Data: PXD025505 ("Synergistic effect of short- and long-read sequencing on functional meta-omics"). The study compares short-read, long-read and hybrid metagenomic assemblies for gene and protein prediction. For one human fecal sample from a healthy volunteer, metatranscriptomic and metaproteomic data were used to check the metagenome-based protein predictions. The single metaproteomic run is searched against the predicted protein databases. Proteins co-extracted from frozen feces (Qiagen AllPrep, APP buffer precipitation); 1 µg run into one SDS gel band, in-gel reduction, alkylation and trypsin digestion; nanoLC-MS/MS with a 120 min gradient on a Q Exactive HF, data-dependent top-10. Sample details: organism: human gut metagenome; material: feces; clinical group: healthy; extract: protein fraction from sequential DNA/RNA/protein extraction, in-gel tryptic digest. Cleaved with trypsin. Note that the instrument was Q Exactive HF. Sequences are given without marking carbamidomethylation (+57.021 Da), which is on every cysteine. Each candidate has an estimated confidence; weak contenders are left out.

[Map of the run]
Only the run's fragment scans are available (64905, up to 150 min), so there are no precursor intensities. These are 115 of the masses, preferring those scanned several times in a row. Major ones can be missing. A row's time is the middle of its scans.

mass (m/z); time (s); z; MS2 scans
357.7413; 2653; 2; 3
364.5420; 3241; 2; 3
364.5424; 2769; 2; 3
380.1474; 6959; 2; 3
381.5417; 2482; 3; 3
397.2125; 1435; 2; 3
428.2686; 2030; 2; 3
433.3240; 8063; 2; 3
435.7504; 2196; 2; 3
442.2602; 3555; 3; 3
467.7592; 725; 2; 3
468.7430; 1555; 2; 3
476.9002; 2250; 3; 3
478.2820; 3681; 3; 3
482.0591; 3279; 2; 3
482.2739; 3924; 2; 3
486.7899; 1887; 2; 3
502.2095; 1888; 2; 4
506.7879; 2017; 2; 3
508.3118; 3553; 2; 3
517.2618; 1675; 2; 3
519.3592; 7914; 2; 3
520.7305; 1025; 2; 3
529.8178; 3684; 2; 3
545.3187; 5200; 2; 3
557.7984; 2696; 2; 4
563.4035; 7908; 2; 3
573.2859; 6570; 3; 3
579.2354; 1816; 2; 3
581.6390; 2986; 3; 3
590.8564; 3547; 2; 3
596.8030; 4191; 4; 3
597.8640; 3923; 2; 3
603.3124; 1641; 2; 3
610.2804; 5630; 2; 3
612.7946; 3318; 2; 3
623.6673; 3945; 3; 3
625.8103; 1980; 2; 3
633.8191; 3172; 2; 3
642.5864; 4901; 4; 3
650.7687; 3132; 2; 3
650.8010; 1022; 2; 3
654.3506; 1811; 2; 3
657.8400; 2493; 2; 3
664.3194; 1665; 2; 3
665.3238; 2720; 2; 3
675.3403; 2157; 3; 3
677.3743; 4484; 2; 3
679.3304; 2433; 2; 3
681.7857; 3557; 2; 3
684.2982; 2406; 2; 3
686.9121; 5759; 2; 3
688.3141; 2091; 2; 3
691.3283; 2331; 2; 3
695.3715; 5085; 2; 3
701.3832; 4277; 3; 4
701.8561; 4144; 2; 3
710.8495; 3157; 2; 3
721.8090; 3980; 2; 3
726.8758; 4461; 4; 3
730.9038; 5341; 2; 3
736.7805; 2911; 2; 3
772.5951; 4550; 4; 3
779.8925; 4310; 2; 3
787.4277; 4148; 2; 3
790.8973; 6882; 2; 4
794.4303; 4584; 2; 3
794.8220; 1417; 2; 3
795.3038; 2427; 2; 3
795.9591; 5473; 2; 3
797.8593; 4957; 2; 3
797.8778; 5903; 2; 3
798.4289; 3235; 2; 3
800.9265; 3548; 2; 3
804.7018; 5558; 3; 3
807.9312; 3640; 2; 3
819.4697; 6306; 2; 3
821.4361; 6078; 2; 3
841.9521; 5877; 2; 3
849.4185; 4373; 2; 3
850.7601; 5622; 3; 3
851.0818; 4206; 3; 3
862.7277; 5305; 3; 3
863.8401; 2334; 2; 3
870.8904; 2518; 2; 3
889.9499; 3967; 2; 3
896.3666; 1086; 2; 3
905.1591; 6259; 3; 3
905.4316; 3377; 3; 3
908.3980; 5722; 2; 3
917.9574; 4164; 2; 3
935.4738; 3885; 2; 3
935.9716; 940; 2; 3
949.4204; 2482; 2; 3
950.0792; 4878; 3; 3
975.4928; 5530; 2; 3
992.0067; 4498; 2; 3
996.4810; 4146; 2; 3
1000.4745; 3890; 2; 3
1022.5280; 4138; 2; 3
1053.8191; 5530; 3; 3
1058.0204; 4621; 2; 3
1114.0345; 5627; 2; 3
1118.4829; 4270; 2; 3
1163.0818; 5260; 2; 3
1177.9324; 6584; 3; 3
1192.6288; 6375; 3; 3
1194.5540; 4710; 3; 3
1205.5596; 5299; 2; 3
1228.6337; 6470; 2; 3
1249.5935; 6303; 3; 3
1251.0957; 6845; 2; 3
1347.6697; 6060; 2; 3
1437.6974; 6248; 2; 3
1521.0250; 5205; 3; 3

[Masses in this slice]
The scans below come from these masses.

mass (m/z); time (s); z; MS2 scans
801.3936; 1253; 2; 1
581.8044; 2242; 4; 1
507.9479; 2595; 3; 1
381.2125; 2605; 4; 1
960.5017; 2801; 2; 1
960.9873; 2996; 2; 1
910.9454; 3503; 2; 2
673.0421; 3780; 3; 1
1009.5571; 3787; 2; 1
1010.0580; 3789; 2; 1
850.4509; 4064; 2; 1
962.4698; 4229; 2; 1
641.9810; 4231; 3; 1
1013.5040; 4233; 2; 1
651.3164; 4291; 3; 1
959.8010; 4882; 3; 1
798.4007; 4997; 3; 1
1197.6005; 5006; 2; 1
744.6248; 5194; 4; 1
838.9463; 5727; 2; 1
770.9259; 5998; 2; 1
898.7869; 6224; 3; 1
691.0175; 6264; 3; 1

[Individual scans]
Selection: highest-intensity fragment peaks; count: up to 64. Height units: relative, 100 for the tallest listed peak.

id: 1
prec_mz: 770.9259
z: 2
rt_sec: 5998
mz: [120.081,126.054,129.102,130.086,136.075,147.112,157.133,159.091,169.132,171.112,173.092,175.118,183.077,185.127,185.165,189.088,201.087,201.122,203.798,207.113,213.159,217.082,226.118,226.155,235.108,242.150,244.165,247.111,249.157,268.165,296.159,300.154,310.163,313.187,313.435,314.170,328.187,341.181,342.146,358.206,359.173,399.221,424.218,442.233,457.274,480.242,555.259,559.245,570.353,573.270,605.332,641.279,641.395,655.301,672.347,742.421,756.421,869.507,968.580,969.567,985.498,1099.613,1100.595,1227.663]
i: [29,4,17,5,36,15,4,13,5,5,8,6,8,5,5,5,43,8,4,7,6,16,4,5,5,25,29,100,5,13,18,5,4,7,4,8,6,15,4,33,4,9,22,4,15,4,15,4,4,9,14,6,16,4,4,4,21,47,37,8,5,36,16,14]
Leading candidate: EAIQMVLDALVNPK, very strong, 99%
Marked peaks: y1-18 at 129.102, y1-17 at 130.086, y1 at 147.112, int(AI-28) at 157.133, a2 at 173.092, b2-18 at 183.077, int(AI) at 185.127, int(VL-28) at 185.165, b2 at 201.087, int(VL) at 213.159, y2-18 at 226.155, int(IQ) at 242.150, y2 at 244.165, b3-18 at 296.159, int(LDA) at 300.154, int(AIQ) at 313.187, b3 at 314.170, int(VLD) at 328.187, y3-17 at 341.181, y3 at 358.206, int(QMV) at 359.173, int(VLDA) at 399.221, b4-18 at 424.218, b4 at 442.233, y4 at 457.274, b5-18 at 555.259, y5 at 570.353, b5 at 573.270, y11-18^2 at 605.332, y6 at 641.395, b6-17 at 655.301, b6 at 672.347, y7 at 756.421, y8 at 869.507, y9 at 968.580, y10 at 1099.613, y11 at 1227.663

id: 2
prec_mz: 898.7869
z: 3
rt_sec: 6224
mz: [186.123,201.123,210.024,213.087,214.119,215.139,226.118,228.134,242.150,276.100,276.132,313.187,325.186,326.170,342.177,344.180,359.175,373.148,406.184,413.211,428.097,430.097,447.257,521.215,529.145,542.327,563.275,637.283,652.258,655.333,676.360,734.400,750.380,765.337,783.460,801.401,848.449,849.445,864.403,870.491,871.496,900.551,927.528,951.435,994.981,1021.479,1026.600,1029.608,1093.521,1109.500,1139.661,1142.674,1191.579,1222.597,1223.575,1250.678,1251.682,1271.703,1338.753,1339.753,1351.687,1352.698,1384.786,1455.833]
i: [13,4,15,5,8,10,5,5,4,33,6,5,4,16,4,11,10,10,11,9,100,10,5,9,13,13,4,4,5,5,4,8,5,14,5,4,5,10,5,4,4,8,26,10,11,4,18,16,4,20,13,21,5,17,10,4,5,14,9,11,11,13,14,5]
Leading candidate: SIENPQVFLDTNIIGTSVLMDACR selected as M+1, strong, 85%
Marked peaks: b2 at 201.123, y3 at 406.184, y4 at 521.215, y5 at 652.258, b7-18 at 750.380, y6 at 765.337, y7 at 864.403, y8 at 951.435, y10 at 1109.500, y11 at 1222.597

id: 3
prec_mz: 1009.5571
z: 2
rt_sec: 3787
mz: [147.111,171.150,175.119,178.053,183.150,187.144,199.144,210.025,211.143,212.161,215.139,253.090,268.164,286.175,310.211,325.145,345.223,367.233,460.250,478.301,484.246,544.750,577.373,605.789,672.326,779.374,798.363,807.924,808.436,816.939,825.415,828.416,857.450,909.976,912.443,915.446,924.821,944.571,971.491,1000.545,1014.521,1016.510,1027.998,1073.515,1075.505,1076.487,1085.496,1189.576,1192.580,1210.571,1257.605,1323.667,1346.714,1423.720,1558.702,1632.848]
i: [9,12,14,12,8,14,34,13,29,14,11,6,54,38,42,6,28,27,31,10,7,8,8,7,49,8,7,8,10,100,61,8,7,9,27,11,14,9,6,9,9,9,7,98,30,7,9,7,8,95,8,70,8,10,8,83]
Leading candidate: VVSVPLVLHGTSGVPDDAVR selected as M+1, very strong, 99%
Marked peaks: a2 at 171.150, y1 at 175.119, int(PL-28) at 183.150, b2 at 199.144, int(PL) at 211.143, b3-18 at 268.164, b3 at 286.175, int(VPL) at 310.211, y3 at 345.223, b4-18 at 367.233, y4 at 460.250, b6-18 at 577.373, y12^2 at 605.789, y6 at 672.326, y16-18^2 at 807.924, y16-17^2 at 808.436, y16^2 at 816.939, y8 at 828.416, y17-18^2 at 857.450, y18^2 at 909.976, y9 at 915.446, b9 at 944.571, precursor-17^2 at 1000.545, y10 at 1016.510, y11 at 1073.515, y12-18 at 1192.580, y12 at 1210.571, y13 at 1323.667, y16 at 1632.848

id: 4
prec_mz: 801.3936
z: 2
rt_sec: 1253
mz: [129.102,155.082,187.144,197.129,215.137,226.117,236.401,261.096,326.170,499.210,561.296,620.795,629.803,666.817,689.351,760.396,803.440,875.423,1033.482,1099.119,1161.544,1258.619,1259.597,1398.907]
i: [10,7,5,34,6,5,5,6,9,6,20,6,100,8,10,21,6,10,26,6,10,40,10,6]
Leading candidate: LTEPGAGTDAQGQQTK, very strong, 99%
Marked peaks: y1-18 at 129.102, int(PG) at 155.082, a2 at 187.144, b2-18 at 197.129, b2 at 215.137, int(PGA) at 226.117, b3-18 at 326.170, int(PGAGTD) at 499.210, y5 at 561.296, y13-18^2 at 620.795, y13^2 at 629.803, y6 at 689.351, y7 at 760.396, y8 at 875.423, y10 at 1033.482, y12 at 1161.544, y13 at 1258.619

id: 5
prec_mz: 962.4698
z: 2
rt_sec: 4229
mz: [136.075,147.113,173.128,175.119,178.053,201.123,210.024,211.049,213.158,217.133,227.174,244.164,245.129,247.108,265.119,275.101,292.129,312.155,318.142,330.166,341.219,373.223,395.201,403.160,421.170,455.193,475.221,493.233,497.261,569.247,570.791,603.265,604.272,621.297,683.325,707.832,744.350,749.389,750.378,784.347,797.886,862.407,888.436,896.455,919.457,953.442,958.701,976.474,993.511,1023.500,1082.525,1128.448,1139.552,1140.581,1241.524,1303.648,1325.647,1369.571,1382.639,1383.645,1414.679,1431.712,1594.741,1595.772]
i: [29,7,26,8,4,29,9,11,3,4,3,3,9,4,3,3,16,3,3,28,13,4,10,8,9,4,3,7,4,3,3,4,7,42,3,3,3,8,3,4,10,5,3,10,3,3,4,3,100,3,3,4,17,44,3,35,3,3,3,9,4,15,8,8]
Leading candidate: SLEYQYFPFKPEGYR, very strong, 99%
Marked peaks: Y immonium at 136.075, a2 at 173.128, y1 at 175.119, b2 at 201.123, int(FP-28) at 217.133, int(FP) at 245.129, int(YQ) at 292.129, b3-18 at 312.155, b3 at 330.166, int(PFK) at 373.223, y3 at 395.201, int(EYQ-18) at 403.160, int(EYQ) at 421.170, int(YQY) at 455.193, b4-18 at 475.221, b4 at 493.233, y8^2 at 497.261, y9^2 at 570.791, b5-17 at 604.272, b5 at 621.297, y11-17^2 at 707.832, y6 at 749.389, b6 at 784.347, y12^2 at 797.886, y13^2 at 862.407, y7 at 896.455, y8-17 at 976.474, y8 at 993.511, y9 at 1140.581, b10 at 1303.648, b11-17 at 1383.645, y11-17 at 1414.679, y11 at 1431.712, y12 at 1594.741

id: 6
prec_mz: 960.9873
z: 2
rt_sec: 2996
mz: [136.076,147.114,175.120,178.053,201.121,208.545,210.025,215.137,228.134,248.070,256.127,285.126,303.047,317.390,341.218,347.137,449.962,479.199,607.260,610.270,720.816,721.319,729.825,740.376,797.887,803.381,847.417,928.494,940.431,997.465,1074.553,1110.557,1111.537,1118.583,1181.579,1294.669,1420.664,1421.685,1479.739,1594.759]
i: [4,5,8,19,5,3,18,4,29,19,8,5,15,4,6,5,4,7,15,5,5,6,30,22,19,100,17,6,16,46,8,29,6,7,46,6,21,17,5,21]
Leading candidate: LNVN(+0.98)GGAIAIGHPVGASGCR, very strong, 99%
Marked peaks: y1 at 175.120, b2 at 228.134, y4 at 479.199, y6 at 607.260, y16^2 at 740.376, y17^2 at 797.887, y8 at 803.381, y18^2 at 847.417, y9 at 940.431, y10 at 997.465, y11 at 1110.557, b12 at 1118.583, y12 at 1181.579, y13 at 1294.669, y16 at 1479.739, y17 at 1594.759

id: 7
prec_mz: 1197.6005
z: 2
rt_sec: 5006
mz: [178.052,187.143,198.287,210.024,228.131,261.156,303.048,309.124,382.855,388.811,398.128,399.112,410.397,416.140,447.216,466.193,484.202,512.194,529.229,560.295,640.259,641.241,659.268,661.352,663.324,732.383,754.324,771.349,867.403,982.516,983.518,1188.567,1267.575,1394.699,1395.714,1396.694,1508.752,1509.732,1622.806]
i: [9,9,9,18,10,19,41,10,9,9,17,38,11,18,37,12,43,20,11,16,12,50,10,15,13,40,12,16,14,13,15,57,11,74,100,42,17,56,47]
Leading candidate: QGDDIEILNPEWHIATLGEGGK selected as M+2, moderate, 70% / QGDDIEILN(+0.98)PEWHIATLGEGGK selected as M+1, very weak, 30%
The extra dalton could be deamidation or an isotope peak.
Marked peaks for the leading candidate: y3 at 261.156, b4-18 at 398.128, b4-17 at 399.112, b4 at 416.140, y5 at 447.216, b5-17 at 512.194, b5 at 529.229, y6 at 560.295, b6-18 at 640.259, b6-17 at 641.241, y7 at 661.352, int(PEWHI) at 663.324, y8 at 732.383, b7-17 at 754.324, b7 at 771.349, b8-17 at 867.403, y10 at 982.516, y10 isotope at 983.518, y13 at 1394.699, y13 isotope at 1395.714, y14 at 1508.752

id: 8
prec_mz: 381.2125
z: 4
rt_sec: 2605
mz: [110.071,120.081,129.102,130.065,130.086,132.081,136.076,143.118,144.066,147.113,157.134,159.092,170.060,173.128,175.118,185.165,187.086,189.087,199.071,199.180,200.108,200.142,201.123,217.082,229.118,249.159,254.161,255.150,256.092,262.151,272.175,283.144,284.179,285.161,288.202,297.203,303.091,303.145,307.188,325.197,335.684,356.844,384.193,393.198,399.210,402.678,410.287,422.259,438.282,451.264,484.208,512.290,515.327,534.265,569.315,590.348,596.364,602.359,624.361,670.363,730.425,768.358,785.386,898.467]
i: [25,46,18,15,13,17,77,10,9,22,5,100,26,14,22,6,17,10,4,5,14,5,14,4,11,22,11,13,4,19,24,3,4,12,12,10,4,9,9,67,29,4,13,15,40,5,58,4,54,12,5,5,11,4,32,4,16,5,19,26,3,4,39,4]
Leading candidate: RPAIWIDTGIHSR, very strong, 99%
Marked peaks: H immonium at 110.071, W immonium at 159.092, y1 at 175.118, int(DT-28) at 189.087, int(DT-18) at 199.071, y3^2 at 200.108, int(ID-28) at 201.123, int(DT) at 217.082, int(ID) at 229.118, b2 at 254.161, y2 at 262.151, y5^2 at 285.161, a3 at 297.203, b3-18 at 307.188, b3 at 325.197, y6^2 at 335.684, y7-18^2 at 384.193, y7^2 at 393.198, y3 at 399.210, a4 at 410.287, b4 at 438.282, y4 at 512.290, y9-17^2 at 534.265, y5 at 569.315, a5 at 596.364, b5 at 624.361, y6 at 670.363, y7-17 at 768.358, y7 at 785.386, y8 at 898.467

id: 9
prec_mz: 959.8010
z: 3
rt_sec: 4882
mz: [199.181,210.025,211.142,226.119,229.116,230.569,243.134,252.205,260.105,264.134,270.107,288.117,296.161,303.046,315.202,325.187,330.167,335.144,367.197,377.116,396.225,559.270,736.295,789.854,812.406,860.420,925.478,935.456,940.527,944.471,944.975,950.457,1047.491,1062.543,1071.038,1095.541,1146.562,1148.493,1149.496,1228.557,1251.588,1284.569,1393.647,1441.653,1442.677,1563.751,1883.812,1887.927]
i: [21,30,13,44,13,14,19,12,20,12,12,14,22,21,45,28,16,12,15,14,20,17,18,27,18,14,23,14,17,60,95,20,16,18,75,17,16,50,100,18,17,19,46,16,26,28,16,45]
Leading candidate: VCSELM(+15.99)PGVPQVAVFDTAFHQTMPAK selected as M+1, strong, 90%
Marked peaks: b2 at 260.105, int(DTA-18) at 270.107, int(DTA) at 288.117, y3 at 315.202, int(VPQ) at 325.187, b6 at 736.295, y7 at 812.406, y17-18^2 at 935.456, y17^2 at 944.471, y17^2 isotope at 944.975, y20^2 at 1071.038, y12 at 1393.647, y14 at 1563.751, y17 at 1887.927

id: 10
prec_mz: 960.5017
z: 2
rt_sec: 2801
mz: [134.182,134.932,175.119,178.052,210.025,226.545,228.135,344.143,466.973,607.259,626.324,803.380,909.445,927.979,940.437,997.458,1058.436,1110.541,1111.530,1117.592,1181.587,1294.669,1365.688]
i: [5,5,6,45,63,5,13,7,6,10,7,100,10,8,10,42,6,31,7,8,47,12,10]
Compared with scan 6, this peptide measures about 0.97 Da lighter. The peaks in common include scan 6's y1, y6, y8, y9, y10, y11, y12 and y13. Moved by the same mass: that scan's b12 to 1117.592.
Leading candidate: LNVNGGAIAIGHPVGASGCR, very strong, 99%
Marked peaks: y1 at 175.119, b2 at 228.135, y6 at 607.259, b7 at 626.324, y8 at 803.380, y9 at 940.437, y10 at 997.458, y11 at 1110.541, b12 at 1117.592, y12 at 1181.587, y13 at 1294.669, y14 at 1365.688

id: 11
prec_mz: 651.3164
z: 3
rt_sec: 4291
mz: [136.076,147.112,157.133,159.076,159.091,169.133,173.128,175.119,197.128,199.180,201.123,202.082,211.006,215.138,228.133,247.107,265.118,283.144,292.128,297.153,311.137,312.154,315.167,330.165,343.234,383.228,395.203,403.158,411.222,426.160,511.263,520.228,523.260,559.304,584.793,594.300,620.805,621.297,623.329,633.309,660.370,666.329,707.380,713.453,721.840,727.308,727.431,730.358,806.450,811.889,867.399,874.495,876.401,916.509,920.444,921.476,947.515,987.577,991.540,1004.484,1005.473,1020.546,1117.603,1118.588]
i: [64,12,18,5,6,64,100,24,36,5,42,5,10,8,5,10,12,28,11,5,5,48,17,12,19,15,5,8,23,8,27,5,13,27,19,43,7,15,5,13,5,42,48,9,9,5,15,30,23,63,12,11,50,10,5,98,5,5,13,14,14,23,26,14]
Leading candidate: unidentified

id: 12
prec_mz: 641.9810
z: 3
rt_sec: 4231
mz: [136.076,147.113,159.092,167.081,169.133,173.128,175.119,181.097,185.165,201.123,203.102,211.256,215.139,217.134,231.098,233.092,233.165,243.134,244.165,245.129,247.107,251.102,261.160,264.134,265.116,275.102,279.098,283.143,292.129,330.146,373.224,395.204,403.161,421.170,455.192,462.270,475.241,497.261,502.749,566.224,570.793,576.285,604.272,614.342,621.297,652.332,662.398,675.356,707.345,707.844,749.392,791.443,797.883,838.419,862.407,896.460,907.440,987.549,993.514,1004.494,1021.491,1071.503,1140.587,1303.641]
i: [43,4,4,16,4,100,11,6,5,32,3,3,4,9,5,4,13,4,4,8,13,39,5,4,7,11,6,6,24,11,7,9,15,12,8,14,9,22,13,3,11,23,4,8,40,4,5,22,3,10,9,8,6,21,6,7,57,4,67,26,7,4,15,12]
Same neutral mass as scan 5, in a different charge state and at about the same time. Recurring here: that scan's y6, y7, y8, y8^2, y9, y9^2, y12^2 and y13^2.
Leading candidate: SLEYQYFPFKPEGYR, very strong, 99%
Marked peaks: Y immonium at 136.076, a2 at 173.128, y1 at 175.119, b2 at 201.123, int(LE-28) at 215.139, int(FP-28) at 217.134, int(LE) at 243.134, int(FP) at 245.129, int(YQ-28) at 264.134, int(YQ) at 292.129, int(PFK) at 373.224, y3 at 395.204, int(EYQ-18) at 403.161, int(EYQ) at 421.170, int(YQY) at 455.192, y8^2 at 497.261, y9^2 at 570.793, b5-17 at 604.272, b5 at 621.297, b10^2 at 652.332, y11-18^2 at 707.345, y11-17^2 at 707.844, y6 at 749.392, y12^2 at 797.883, y13^2 at 862.407, y7 at 896.460, y8 at 993.514, y9 at 1140.587, b10 at 1303.641

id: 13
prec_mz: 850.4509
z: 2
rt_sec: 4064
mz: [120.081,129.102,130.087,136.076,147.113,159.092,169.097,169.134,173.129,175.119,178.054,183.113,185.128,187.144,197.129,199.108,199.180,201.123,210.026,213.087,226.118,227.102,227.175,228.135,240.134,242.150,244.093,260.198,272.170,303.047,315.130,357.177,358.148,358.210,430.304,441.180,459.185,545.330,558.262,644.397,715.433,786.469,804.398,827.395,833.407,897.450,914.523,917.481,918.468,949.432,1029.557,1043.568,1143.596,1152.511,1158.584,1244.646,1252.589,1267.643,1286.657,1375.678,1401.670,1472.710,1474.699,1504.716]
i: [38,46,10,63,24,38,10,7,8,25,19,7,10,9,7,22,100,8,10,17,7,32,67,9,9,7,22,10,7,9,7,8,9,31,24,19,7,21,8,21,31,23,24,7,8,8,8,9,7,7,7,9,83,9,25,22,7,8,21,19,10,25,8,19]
Leading candidate: IIADGADEQAAVDGLIK selected as M+1, very strong, 99%
Marked peaks: y1-18 at 129.102, y1-17 at 130.087, y1 at 147.113, a2 at 199.180, b2 at 227.175, int(AAV) at 242.150, int(ADG) at 244.093, y2 at 260.198, int(ADGA) at 315.130, int(IADG) at 357.177, y4 at 430.304, y5 at 545.330, y6 at 644.397, y7 at 715.433, y8 at 786.469, y9 at 914.523, y10 at 1043.568, y11 at 1158.584, b13-17 at 1252.589, y13 at 1286.657, y14 at 1401.670, y15 at 1472.710

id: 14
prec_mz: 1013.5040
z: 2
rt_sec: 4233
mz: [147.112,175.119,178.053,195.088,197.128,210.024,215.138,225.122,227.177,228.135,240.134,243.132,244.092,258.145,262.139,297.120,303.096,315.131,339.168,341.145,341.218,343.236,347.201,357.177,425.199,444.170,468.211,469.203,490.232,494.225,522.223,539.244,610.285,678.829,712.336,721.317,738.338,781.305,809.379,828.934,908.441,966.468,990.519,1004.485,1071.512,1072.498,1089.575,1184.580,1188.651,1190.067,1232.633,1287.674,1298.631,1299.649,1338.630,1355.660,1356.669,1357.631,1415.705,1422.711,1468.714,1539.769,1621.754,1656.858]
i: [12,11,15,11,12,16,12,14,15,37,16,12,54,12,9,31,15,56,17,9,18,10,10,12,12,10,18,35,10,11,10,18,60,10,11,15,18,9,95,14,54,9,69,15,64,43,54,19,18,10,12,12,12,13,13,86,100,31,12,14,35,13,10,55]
Leading candidate: ELNEALGNLYVAQGQYDK selected as M+1, very strong, 99%
Marked peaks: y1 at 147.112, a2 at 215.138, b2-18 at 225.122, int(LN) at 228.135, b2 at 243.132, int(NE) at 244.092, y2 at 262.139, int(NEA-18) at 297.120, int(NEA) at 315.131, b3-18 at 339.168, b3 at 357.177, y3 at 425.199, b4-18 at 468.211, b5-18 at 539.244, y5 at 610.285, y6-17 at 721.317, y6 at 738.338, y7 at 809.379, y8 at 908.441, precursor-17^2 at 1004.485, y9 at 1071.512, y10 at 1184.580, b12 at 1287.674, y11 at 1298.631, y12-17 at 1338.630, y12 at 1355.660, y12 isotope at 1356.669, b13 at 1415.705, y13 at 1468.714, y14 at 1539.769

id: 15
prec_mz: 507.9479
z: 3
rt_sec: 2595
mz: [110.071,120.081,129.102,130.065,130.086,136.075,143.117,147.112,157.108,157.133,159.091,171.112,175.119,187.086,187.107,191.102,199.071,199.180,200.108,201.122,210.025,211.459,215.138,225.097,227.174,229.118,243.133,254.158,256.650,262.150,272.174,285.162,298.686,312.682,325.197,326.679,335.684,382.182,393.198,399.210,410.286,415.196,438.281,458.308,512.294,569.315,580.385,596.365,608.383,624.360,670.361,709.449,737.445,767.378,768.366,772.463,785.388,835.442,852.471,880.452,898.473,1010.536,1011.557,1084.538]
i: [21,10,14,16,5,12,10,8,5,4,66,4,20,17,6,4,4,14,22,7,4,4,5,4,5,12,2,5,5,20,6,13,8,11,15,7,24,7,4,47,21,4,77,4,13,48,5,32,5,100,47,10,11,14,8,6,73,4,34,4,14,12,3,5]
Same neutral mass as scan 8, at another charge and at about the same time. Shared peaks include that scan's y4, y5, y5^2, y6, y6^2, y7, y7^2 and y8.
Leading candidate: RPAIWIDTGIHSR, very strong, 99%
Marked peaks: H immonium at 110.071, int(GI-28) at 143.117, y1-18 at 157.108, W immonium at 159.091, int(GI) at 171.112, y1 at 175.119, y3-18^2 at 191.102, y3^2 at 200.108, int(ID-28) at 201.122, int(HS) at 225.097, int(ID) at 229.118, b2 at 254.158, y4^2 at 256.650, y2 at 262.150, y5^2 at 285.162, b5^2 at 312.682, b3 at 325.197, y6-18^2 at 326.679, y6^2 at 335.684, y3-17 at 382.182, y7^2 at 393.198, y3 at 399.210, a4 at 410.286, int(WID) at 415.196, b4 at 438.281, y4 at 512.294, y5 at 569.315, a5 at 596.365, b5 at 624.360, y6 at 670.361, a6 at 709.449, b6 at 737.445, y7-18 at 767.378, y7-17 at 768.366, y7 at 785.388, b7-17 at 835.442, b7 at 852.471, y8 at 898.473, b9 at 1010.536

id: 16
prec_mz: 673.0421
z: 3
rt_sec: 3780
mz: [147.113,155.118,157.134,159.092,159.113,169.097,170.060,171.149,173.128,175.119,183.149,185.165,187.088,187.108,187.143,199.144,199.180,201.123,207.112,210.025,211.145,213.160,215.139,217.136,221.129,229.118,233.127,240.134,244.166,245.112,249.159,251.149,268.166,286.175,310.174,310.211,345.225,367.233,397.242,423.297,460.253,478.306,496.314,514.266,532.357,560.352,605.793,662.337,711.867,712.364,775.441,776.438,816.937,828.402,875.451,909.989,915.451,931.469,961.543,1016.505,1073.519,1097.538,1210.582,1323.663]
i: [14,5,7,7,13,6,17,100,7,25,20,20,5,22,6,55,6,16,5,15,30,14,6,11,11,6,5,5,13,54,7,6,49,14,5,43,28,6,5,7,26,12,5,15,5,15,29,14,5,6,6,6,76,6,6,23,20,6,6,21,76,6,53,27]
Leading candidate: VVSVPLVLHGTSGVPDDAVR, very strong, 99%
Marked peaks: int(VS-28) at 159.113, int(VS-18) at 169.097, a2 at 171.149, y1 at 175.119, int(PL-28) at 183.149, int(LV-28) at 185.165, int(VS) at 187.108, b2 at 199.144, int(PL) at 211.145, int(LV) at 213.160, int(LH) at 251.149, b3-18 at 268.166, b3 at 286.175, int(VPL) at 310.211, y3 at 345.225, b4-18 at 367.233, int(SVPL) at 397.242, int(PLVL) at 423.297, y4 at 460.253, int(PLVLH) at 560.352, y12^2 at 605.793, y13^2 at 662.337, y14^2 at 711.867, y14^2 isotope at 712.364, y16^2 at 816.937, y18^2 at 909.989, y9 at 915.451, y10 at 1016.505, y11 at 1073.519, y12 at 1210.582, y13 at 1323.663

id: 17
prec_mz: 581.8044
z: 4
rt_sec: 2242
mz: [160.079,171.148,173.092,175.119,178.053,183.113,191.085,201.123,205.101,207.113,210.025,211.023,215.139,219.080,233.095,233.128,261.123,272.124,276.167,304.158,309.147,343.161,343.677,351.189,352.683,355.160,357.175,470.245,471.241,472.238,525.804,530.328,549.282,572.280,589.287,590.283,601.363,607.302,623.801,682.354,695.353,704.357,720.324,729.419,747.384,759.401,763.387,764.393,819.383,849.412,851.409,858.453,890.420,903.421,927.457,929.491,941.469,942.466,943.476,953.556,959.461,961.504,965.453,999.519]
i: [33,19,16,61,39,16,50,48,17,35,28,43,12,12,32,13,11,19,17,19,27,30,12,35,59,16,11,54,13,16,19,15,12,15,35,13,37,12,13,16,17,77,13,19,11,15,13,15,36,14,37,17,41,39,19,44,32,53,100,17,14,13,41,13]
Leading candidate: EVKPHQIFVAGDLADPHGTHR, strong, 90%
Marked peaks: y1 at 175.119, a2 at 201.123, y3^2 at 207.113, y5^2 at 304.158, int(VAGD) at 343.161, y6-18^2 at 343.677, b6-18^2 at 351.189, y6^2 at 352.683, int(AGDL) at 357.175, y4 at 470.245, y5-18 at 589.287, y5-17 at 590.283, y5 at 607.302, y12^2 at 623.801, y6 at 704.357, y7 at 819.383, y8 at 890.420, y17-17^2 at 927.457

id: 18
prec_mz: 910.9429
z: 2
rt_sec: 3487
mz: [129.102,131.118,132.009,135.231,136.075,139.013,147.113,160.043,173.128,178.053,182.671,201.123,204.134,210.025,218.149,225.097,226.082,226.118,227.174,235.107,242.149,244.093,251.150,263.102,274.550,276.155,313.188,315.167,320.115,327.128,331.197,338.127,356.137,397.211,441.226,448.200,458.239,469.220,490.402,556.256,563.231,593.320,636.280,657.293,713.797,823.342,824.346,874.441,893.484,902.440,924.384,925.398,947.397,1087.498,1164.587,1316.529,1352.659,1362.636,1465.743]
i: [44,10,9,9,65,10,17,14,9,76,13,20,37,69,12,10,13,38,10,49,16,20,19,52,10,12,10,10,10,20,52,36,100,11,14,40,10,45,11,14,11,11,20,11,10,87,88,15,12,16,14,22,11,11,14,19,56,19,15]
Leading candidate: MSHISTGGGASLEFLEGK, strong, 90%
Marked peaks: y1-18 at 129.102, y1 at 147.113, y2 at 204.134, y3-18 at 315.167, b3-18 at 338.127, b3 at 356.137, a4 at 441.226, b4 at 469.220, b5 at 556.256, y5 at 593.320, b6 at 657.293, precursor-17^2 at 902.440, y12 at 1164.587, y14 at 1352.659, y15 at 1465.743
Likely co-fragmented peptide: DFIQNNYTPYDGDEK (2+), giving b2 at 263.102, y2 at 276.155, y4 at 448.200, y5 at 563.231, y7 at 823.342, y8 at 924.384

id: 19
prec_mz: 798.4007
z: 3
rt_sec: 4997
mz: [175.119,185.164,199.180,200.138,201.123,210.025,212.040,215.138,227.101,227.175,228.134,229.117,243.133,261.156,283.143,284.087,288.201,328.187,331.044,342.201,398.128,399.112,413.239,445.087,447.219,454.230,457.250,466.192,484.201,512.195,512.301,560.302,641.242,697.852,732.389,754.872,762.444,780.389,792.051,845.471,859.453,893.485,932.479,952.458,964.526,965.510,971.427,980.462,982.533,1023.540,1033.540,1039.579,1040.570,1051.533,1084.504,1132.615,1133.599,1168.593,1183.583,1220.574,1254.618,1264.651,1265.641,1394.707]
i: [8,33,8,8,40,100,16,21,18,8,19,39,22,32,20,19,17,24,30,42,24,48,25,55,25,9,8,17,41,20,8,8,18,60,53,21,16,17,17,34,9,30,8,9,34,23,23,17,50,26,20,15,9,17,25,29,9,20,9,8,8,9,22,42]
Leading candidate: QGDDIEILNPEWHIATLGEGGK selected as M+1, strong, 90%
Marked peaks: y3 at 261.156, b3-17 at 284.087, b4-18 at 398.128, b4-17 at 399.112, y5 at 447.219, int(LNPE) at 454.230, b5-17 at 512.195, y6 at 560.302, b6-17 at 641.242, y13^2 at 697.852, y8 at 732.389, y14^2 at 754.872, precursor-18^3 at 792.051, y9 at 845.471, y16-17^2 at 859.453, y17^2 at 932.479, y10-18 at 964.526, y10-17 at 965.510, b9-18 at 980.462, y10 at 982.533, y11 at 1168.593, y13 at 1394.707

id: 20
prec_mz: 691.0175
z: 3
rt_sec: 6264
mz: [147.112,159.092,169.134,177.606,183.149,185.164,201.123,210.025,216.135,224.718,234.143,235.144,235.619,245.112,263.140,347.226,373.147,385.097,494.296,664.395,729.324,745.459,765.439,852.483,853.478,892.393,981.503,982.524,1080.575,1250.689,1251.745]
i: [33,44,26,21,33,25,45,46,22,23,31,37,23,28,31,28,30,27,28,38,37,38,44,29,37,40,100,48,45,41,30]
Leading candidate: WDAVGAEYVVESTGLFLSK, very strong, 99%
Marked peaks: y1 at 147.112, W immonium at 159.092, int(LS) at 201.123, y2-18 at 216.135, y2 at 234.143, y3 at 347.226, b3 at 373.147, y4 at 494.296, y6 at 664.395, b7 at 729.324, y7 at 765.439, y8 at 852.483, b8 at 892.393, y9 at 981.503, y10 at 1080.575

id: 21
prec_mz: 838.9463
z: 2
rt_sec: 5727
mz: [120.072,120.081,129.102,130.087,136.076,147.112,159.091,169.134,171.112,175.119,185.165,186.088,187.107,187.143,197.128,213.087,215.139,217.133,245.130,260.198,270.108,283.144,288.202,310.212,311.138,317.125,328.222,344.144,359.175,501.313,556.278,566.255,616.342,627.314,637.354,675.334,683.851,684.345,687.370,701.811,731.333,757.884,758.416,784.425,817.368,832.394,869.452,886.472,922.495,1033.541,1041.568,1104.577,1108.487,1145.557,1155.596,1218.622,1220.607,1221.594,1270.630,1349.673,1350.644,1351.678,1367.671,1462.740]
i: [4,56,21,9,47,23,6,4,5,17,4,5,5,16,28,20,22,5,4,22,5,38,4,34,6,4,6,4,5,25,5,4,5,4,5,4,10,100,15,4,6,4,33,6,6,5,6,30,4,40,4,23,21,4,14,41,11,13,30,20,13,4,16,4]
Leading candidate: ITLMNAFQAADNVLR, very strong, 99%
Marked peaks: F immonium at 120.081, y1 at 175.119, int(NA) at 186.088, a2 at 187.143, b2-18 at 197.128, b2 at 215.139, int(LM) at 245.130, y2 at 288.202, b3-18 at 310.212, int(MNA) at 317.125, b3 at 328.222, int(LMN) at 359.175, y4 at 501.313, b5-17 at 556.278, y5 at 616.342, b6-17 at 627.314, y12^2 at 675.334, y6 at 687.370, y7 at 758.416, y8-17 at 869.452, y8 at 886.472, y9 at 1033.541, y10 at 1104.577, y11 at 1218.622, y12 at 1349.673, y13 at 1462.740

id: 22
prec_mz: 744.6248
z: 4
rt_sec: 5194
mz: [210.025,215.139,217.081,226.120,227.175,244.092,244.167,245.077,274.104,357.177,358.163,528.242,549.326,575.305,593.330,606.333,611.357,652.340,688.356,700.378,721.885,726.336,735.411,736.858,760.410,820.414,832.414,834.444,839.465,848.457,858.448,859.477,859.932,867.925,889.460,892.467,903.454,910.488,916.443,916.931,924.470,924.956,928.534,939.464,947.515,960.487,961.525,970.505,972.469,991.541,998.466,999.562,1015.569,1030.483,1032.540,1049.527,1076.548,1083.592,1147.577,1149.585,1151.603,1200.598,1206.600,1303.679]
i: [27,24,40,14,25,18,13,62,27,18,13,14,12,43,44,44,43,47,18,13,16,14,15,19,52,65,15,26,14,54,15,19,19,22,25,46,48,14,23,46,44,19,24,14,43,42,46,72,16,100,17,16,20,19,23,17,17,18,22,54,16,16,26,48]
Leading candidate: SADELPTYHLANIVDDHLMEVSHVIR selected as M+1, strong, 90%
Marked peaks: b3 at 274.104, y5 at 611.357, y21^3 at 820.414, y7 at 839.465, y16^2 at 924.470, y24^3 at 939.464, y8 at 970.505, y18^2 at 1049.527, y9 at 1083.592

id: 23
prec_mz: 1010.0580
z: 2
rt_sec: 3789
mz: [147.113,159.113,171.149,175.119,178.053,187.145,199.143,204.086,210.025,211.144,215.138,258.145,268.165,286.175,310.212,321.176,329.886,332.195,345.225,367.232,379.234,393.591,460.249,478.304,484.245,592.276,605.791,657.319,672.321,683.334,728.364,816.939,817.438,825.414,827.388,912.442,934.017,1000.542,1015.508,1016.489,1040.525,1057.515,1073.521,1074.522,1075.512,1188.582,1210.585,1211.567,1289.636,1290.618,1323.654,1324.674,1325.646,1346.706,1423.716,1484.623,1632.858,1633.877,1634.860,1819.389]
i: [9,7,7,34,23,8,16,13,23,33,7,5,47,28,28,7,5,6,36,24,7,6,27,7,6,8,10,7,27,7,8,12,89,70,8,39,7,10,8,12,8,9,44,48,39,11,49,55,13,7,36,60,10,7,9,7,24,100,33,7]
Leading candidate: VVSVPLVLHGTSGVPDDAVR selected as M+2, very strong, 99%
Marked peaks: a2 at 171.149, y1 at 175.119, b2 at 199.143, b3-18 at 268.165, b3 at 286.175, int(VPL) at 310.212, y3 at 345.225, b4-18 at 367.232, y4 at 460.249, y12^2 at 605.791, y6 at 672.321, y16^2 at 816.939, y16^2 isotope at 817.438, precursor-17^2 at 1000.542, y10 at 1016.489, y11 at 1073.521, y11 isotope at 1074.522, y12 at 1210.585, y13 at 1323.654, y16 at 1632.858

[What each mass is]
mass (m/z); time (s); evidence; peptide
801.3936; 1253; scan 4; LTEPGAGTDAQGQQTK
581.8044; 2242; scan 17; EVKPHQIFVAGDLADPHGTHR
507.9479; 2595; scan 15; RPAIWIDTGIHSR
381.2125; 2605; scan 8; RPAIWIDTGIHSR
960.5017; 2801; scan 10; LNVNGGAIAIGHPVGASGCR
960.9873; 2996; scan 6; LNVN(+0.98)GGAIAIGHPVGASGCR
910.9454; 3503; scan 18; MSHISTGGGASLEFLEGK
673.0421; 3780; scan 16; VVSVPLVLHGTSGVPDDAVR
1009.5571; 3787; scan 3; VVSVPLVLHGTSGVPDDAVR selected as M+1
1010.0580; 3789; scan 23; VVSVPLVLHGTSGVPDDAVR selected as M+2
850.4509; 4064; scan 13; IIADGADEQAAVDGLIK selected as M+1
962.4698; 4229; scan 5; SLEYQYFPFKPEGYR
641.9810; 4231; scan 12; SLEYQYFPFKPEGYR
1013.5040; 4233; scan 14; ELNEALGNLYVAQGQYDK selected as M+1
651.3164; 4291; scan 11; unassigned
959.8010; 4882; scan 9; VCSELM(+15.99)PGVPQVAVFDTAFHQTMPAK selected as M+1
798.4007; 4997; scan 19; QGDDIEILNPEWHIATLGEGGK selected as M+1
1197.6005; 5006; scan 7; QGDDIEILNPEWHIATLGEGGK selected as M+2 (uncertain)
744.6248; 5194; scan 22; SADELPTYHLANIVDDHLMEVSHVIR selected as M+1
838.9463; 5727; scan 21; ITLMNAFQAADNVLR
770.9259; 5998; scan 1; EAIQMVLDALVNPK
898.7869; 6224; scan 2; SIENPQVFLDTNIIGTSVLMDACR selected as M+1
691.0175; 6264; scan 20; WDAVGAEYVVESTGLFLSK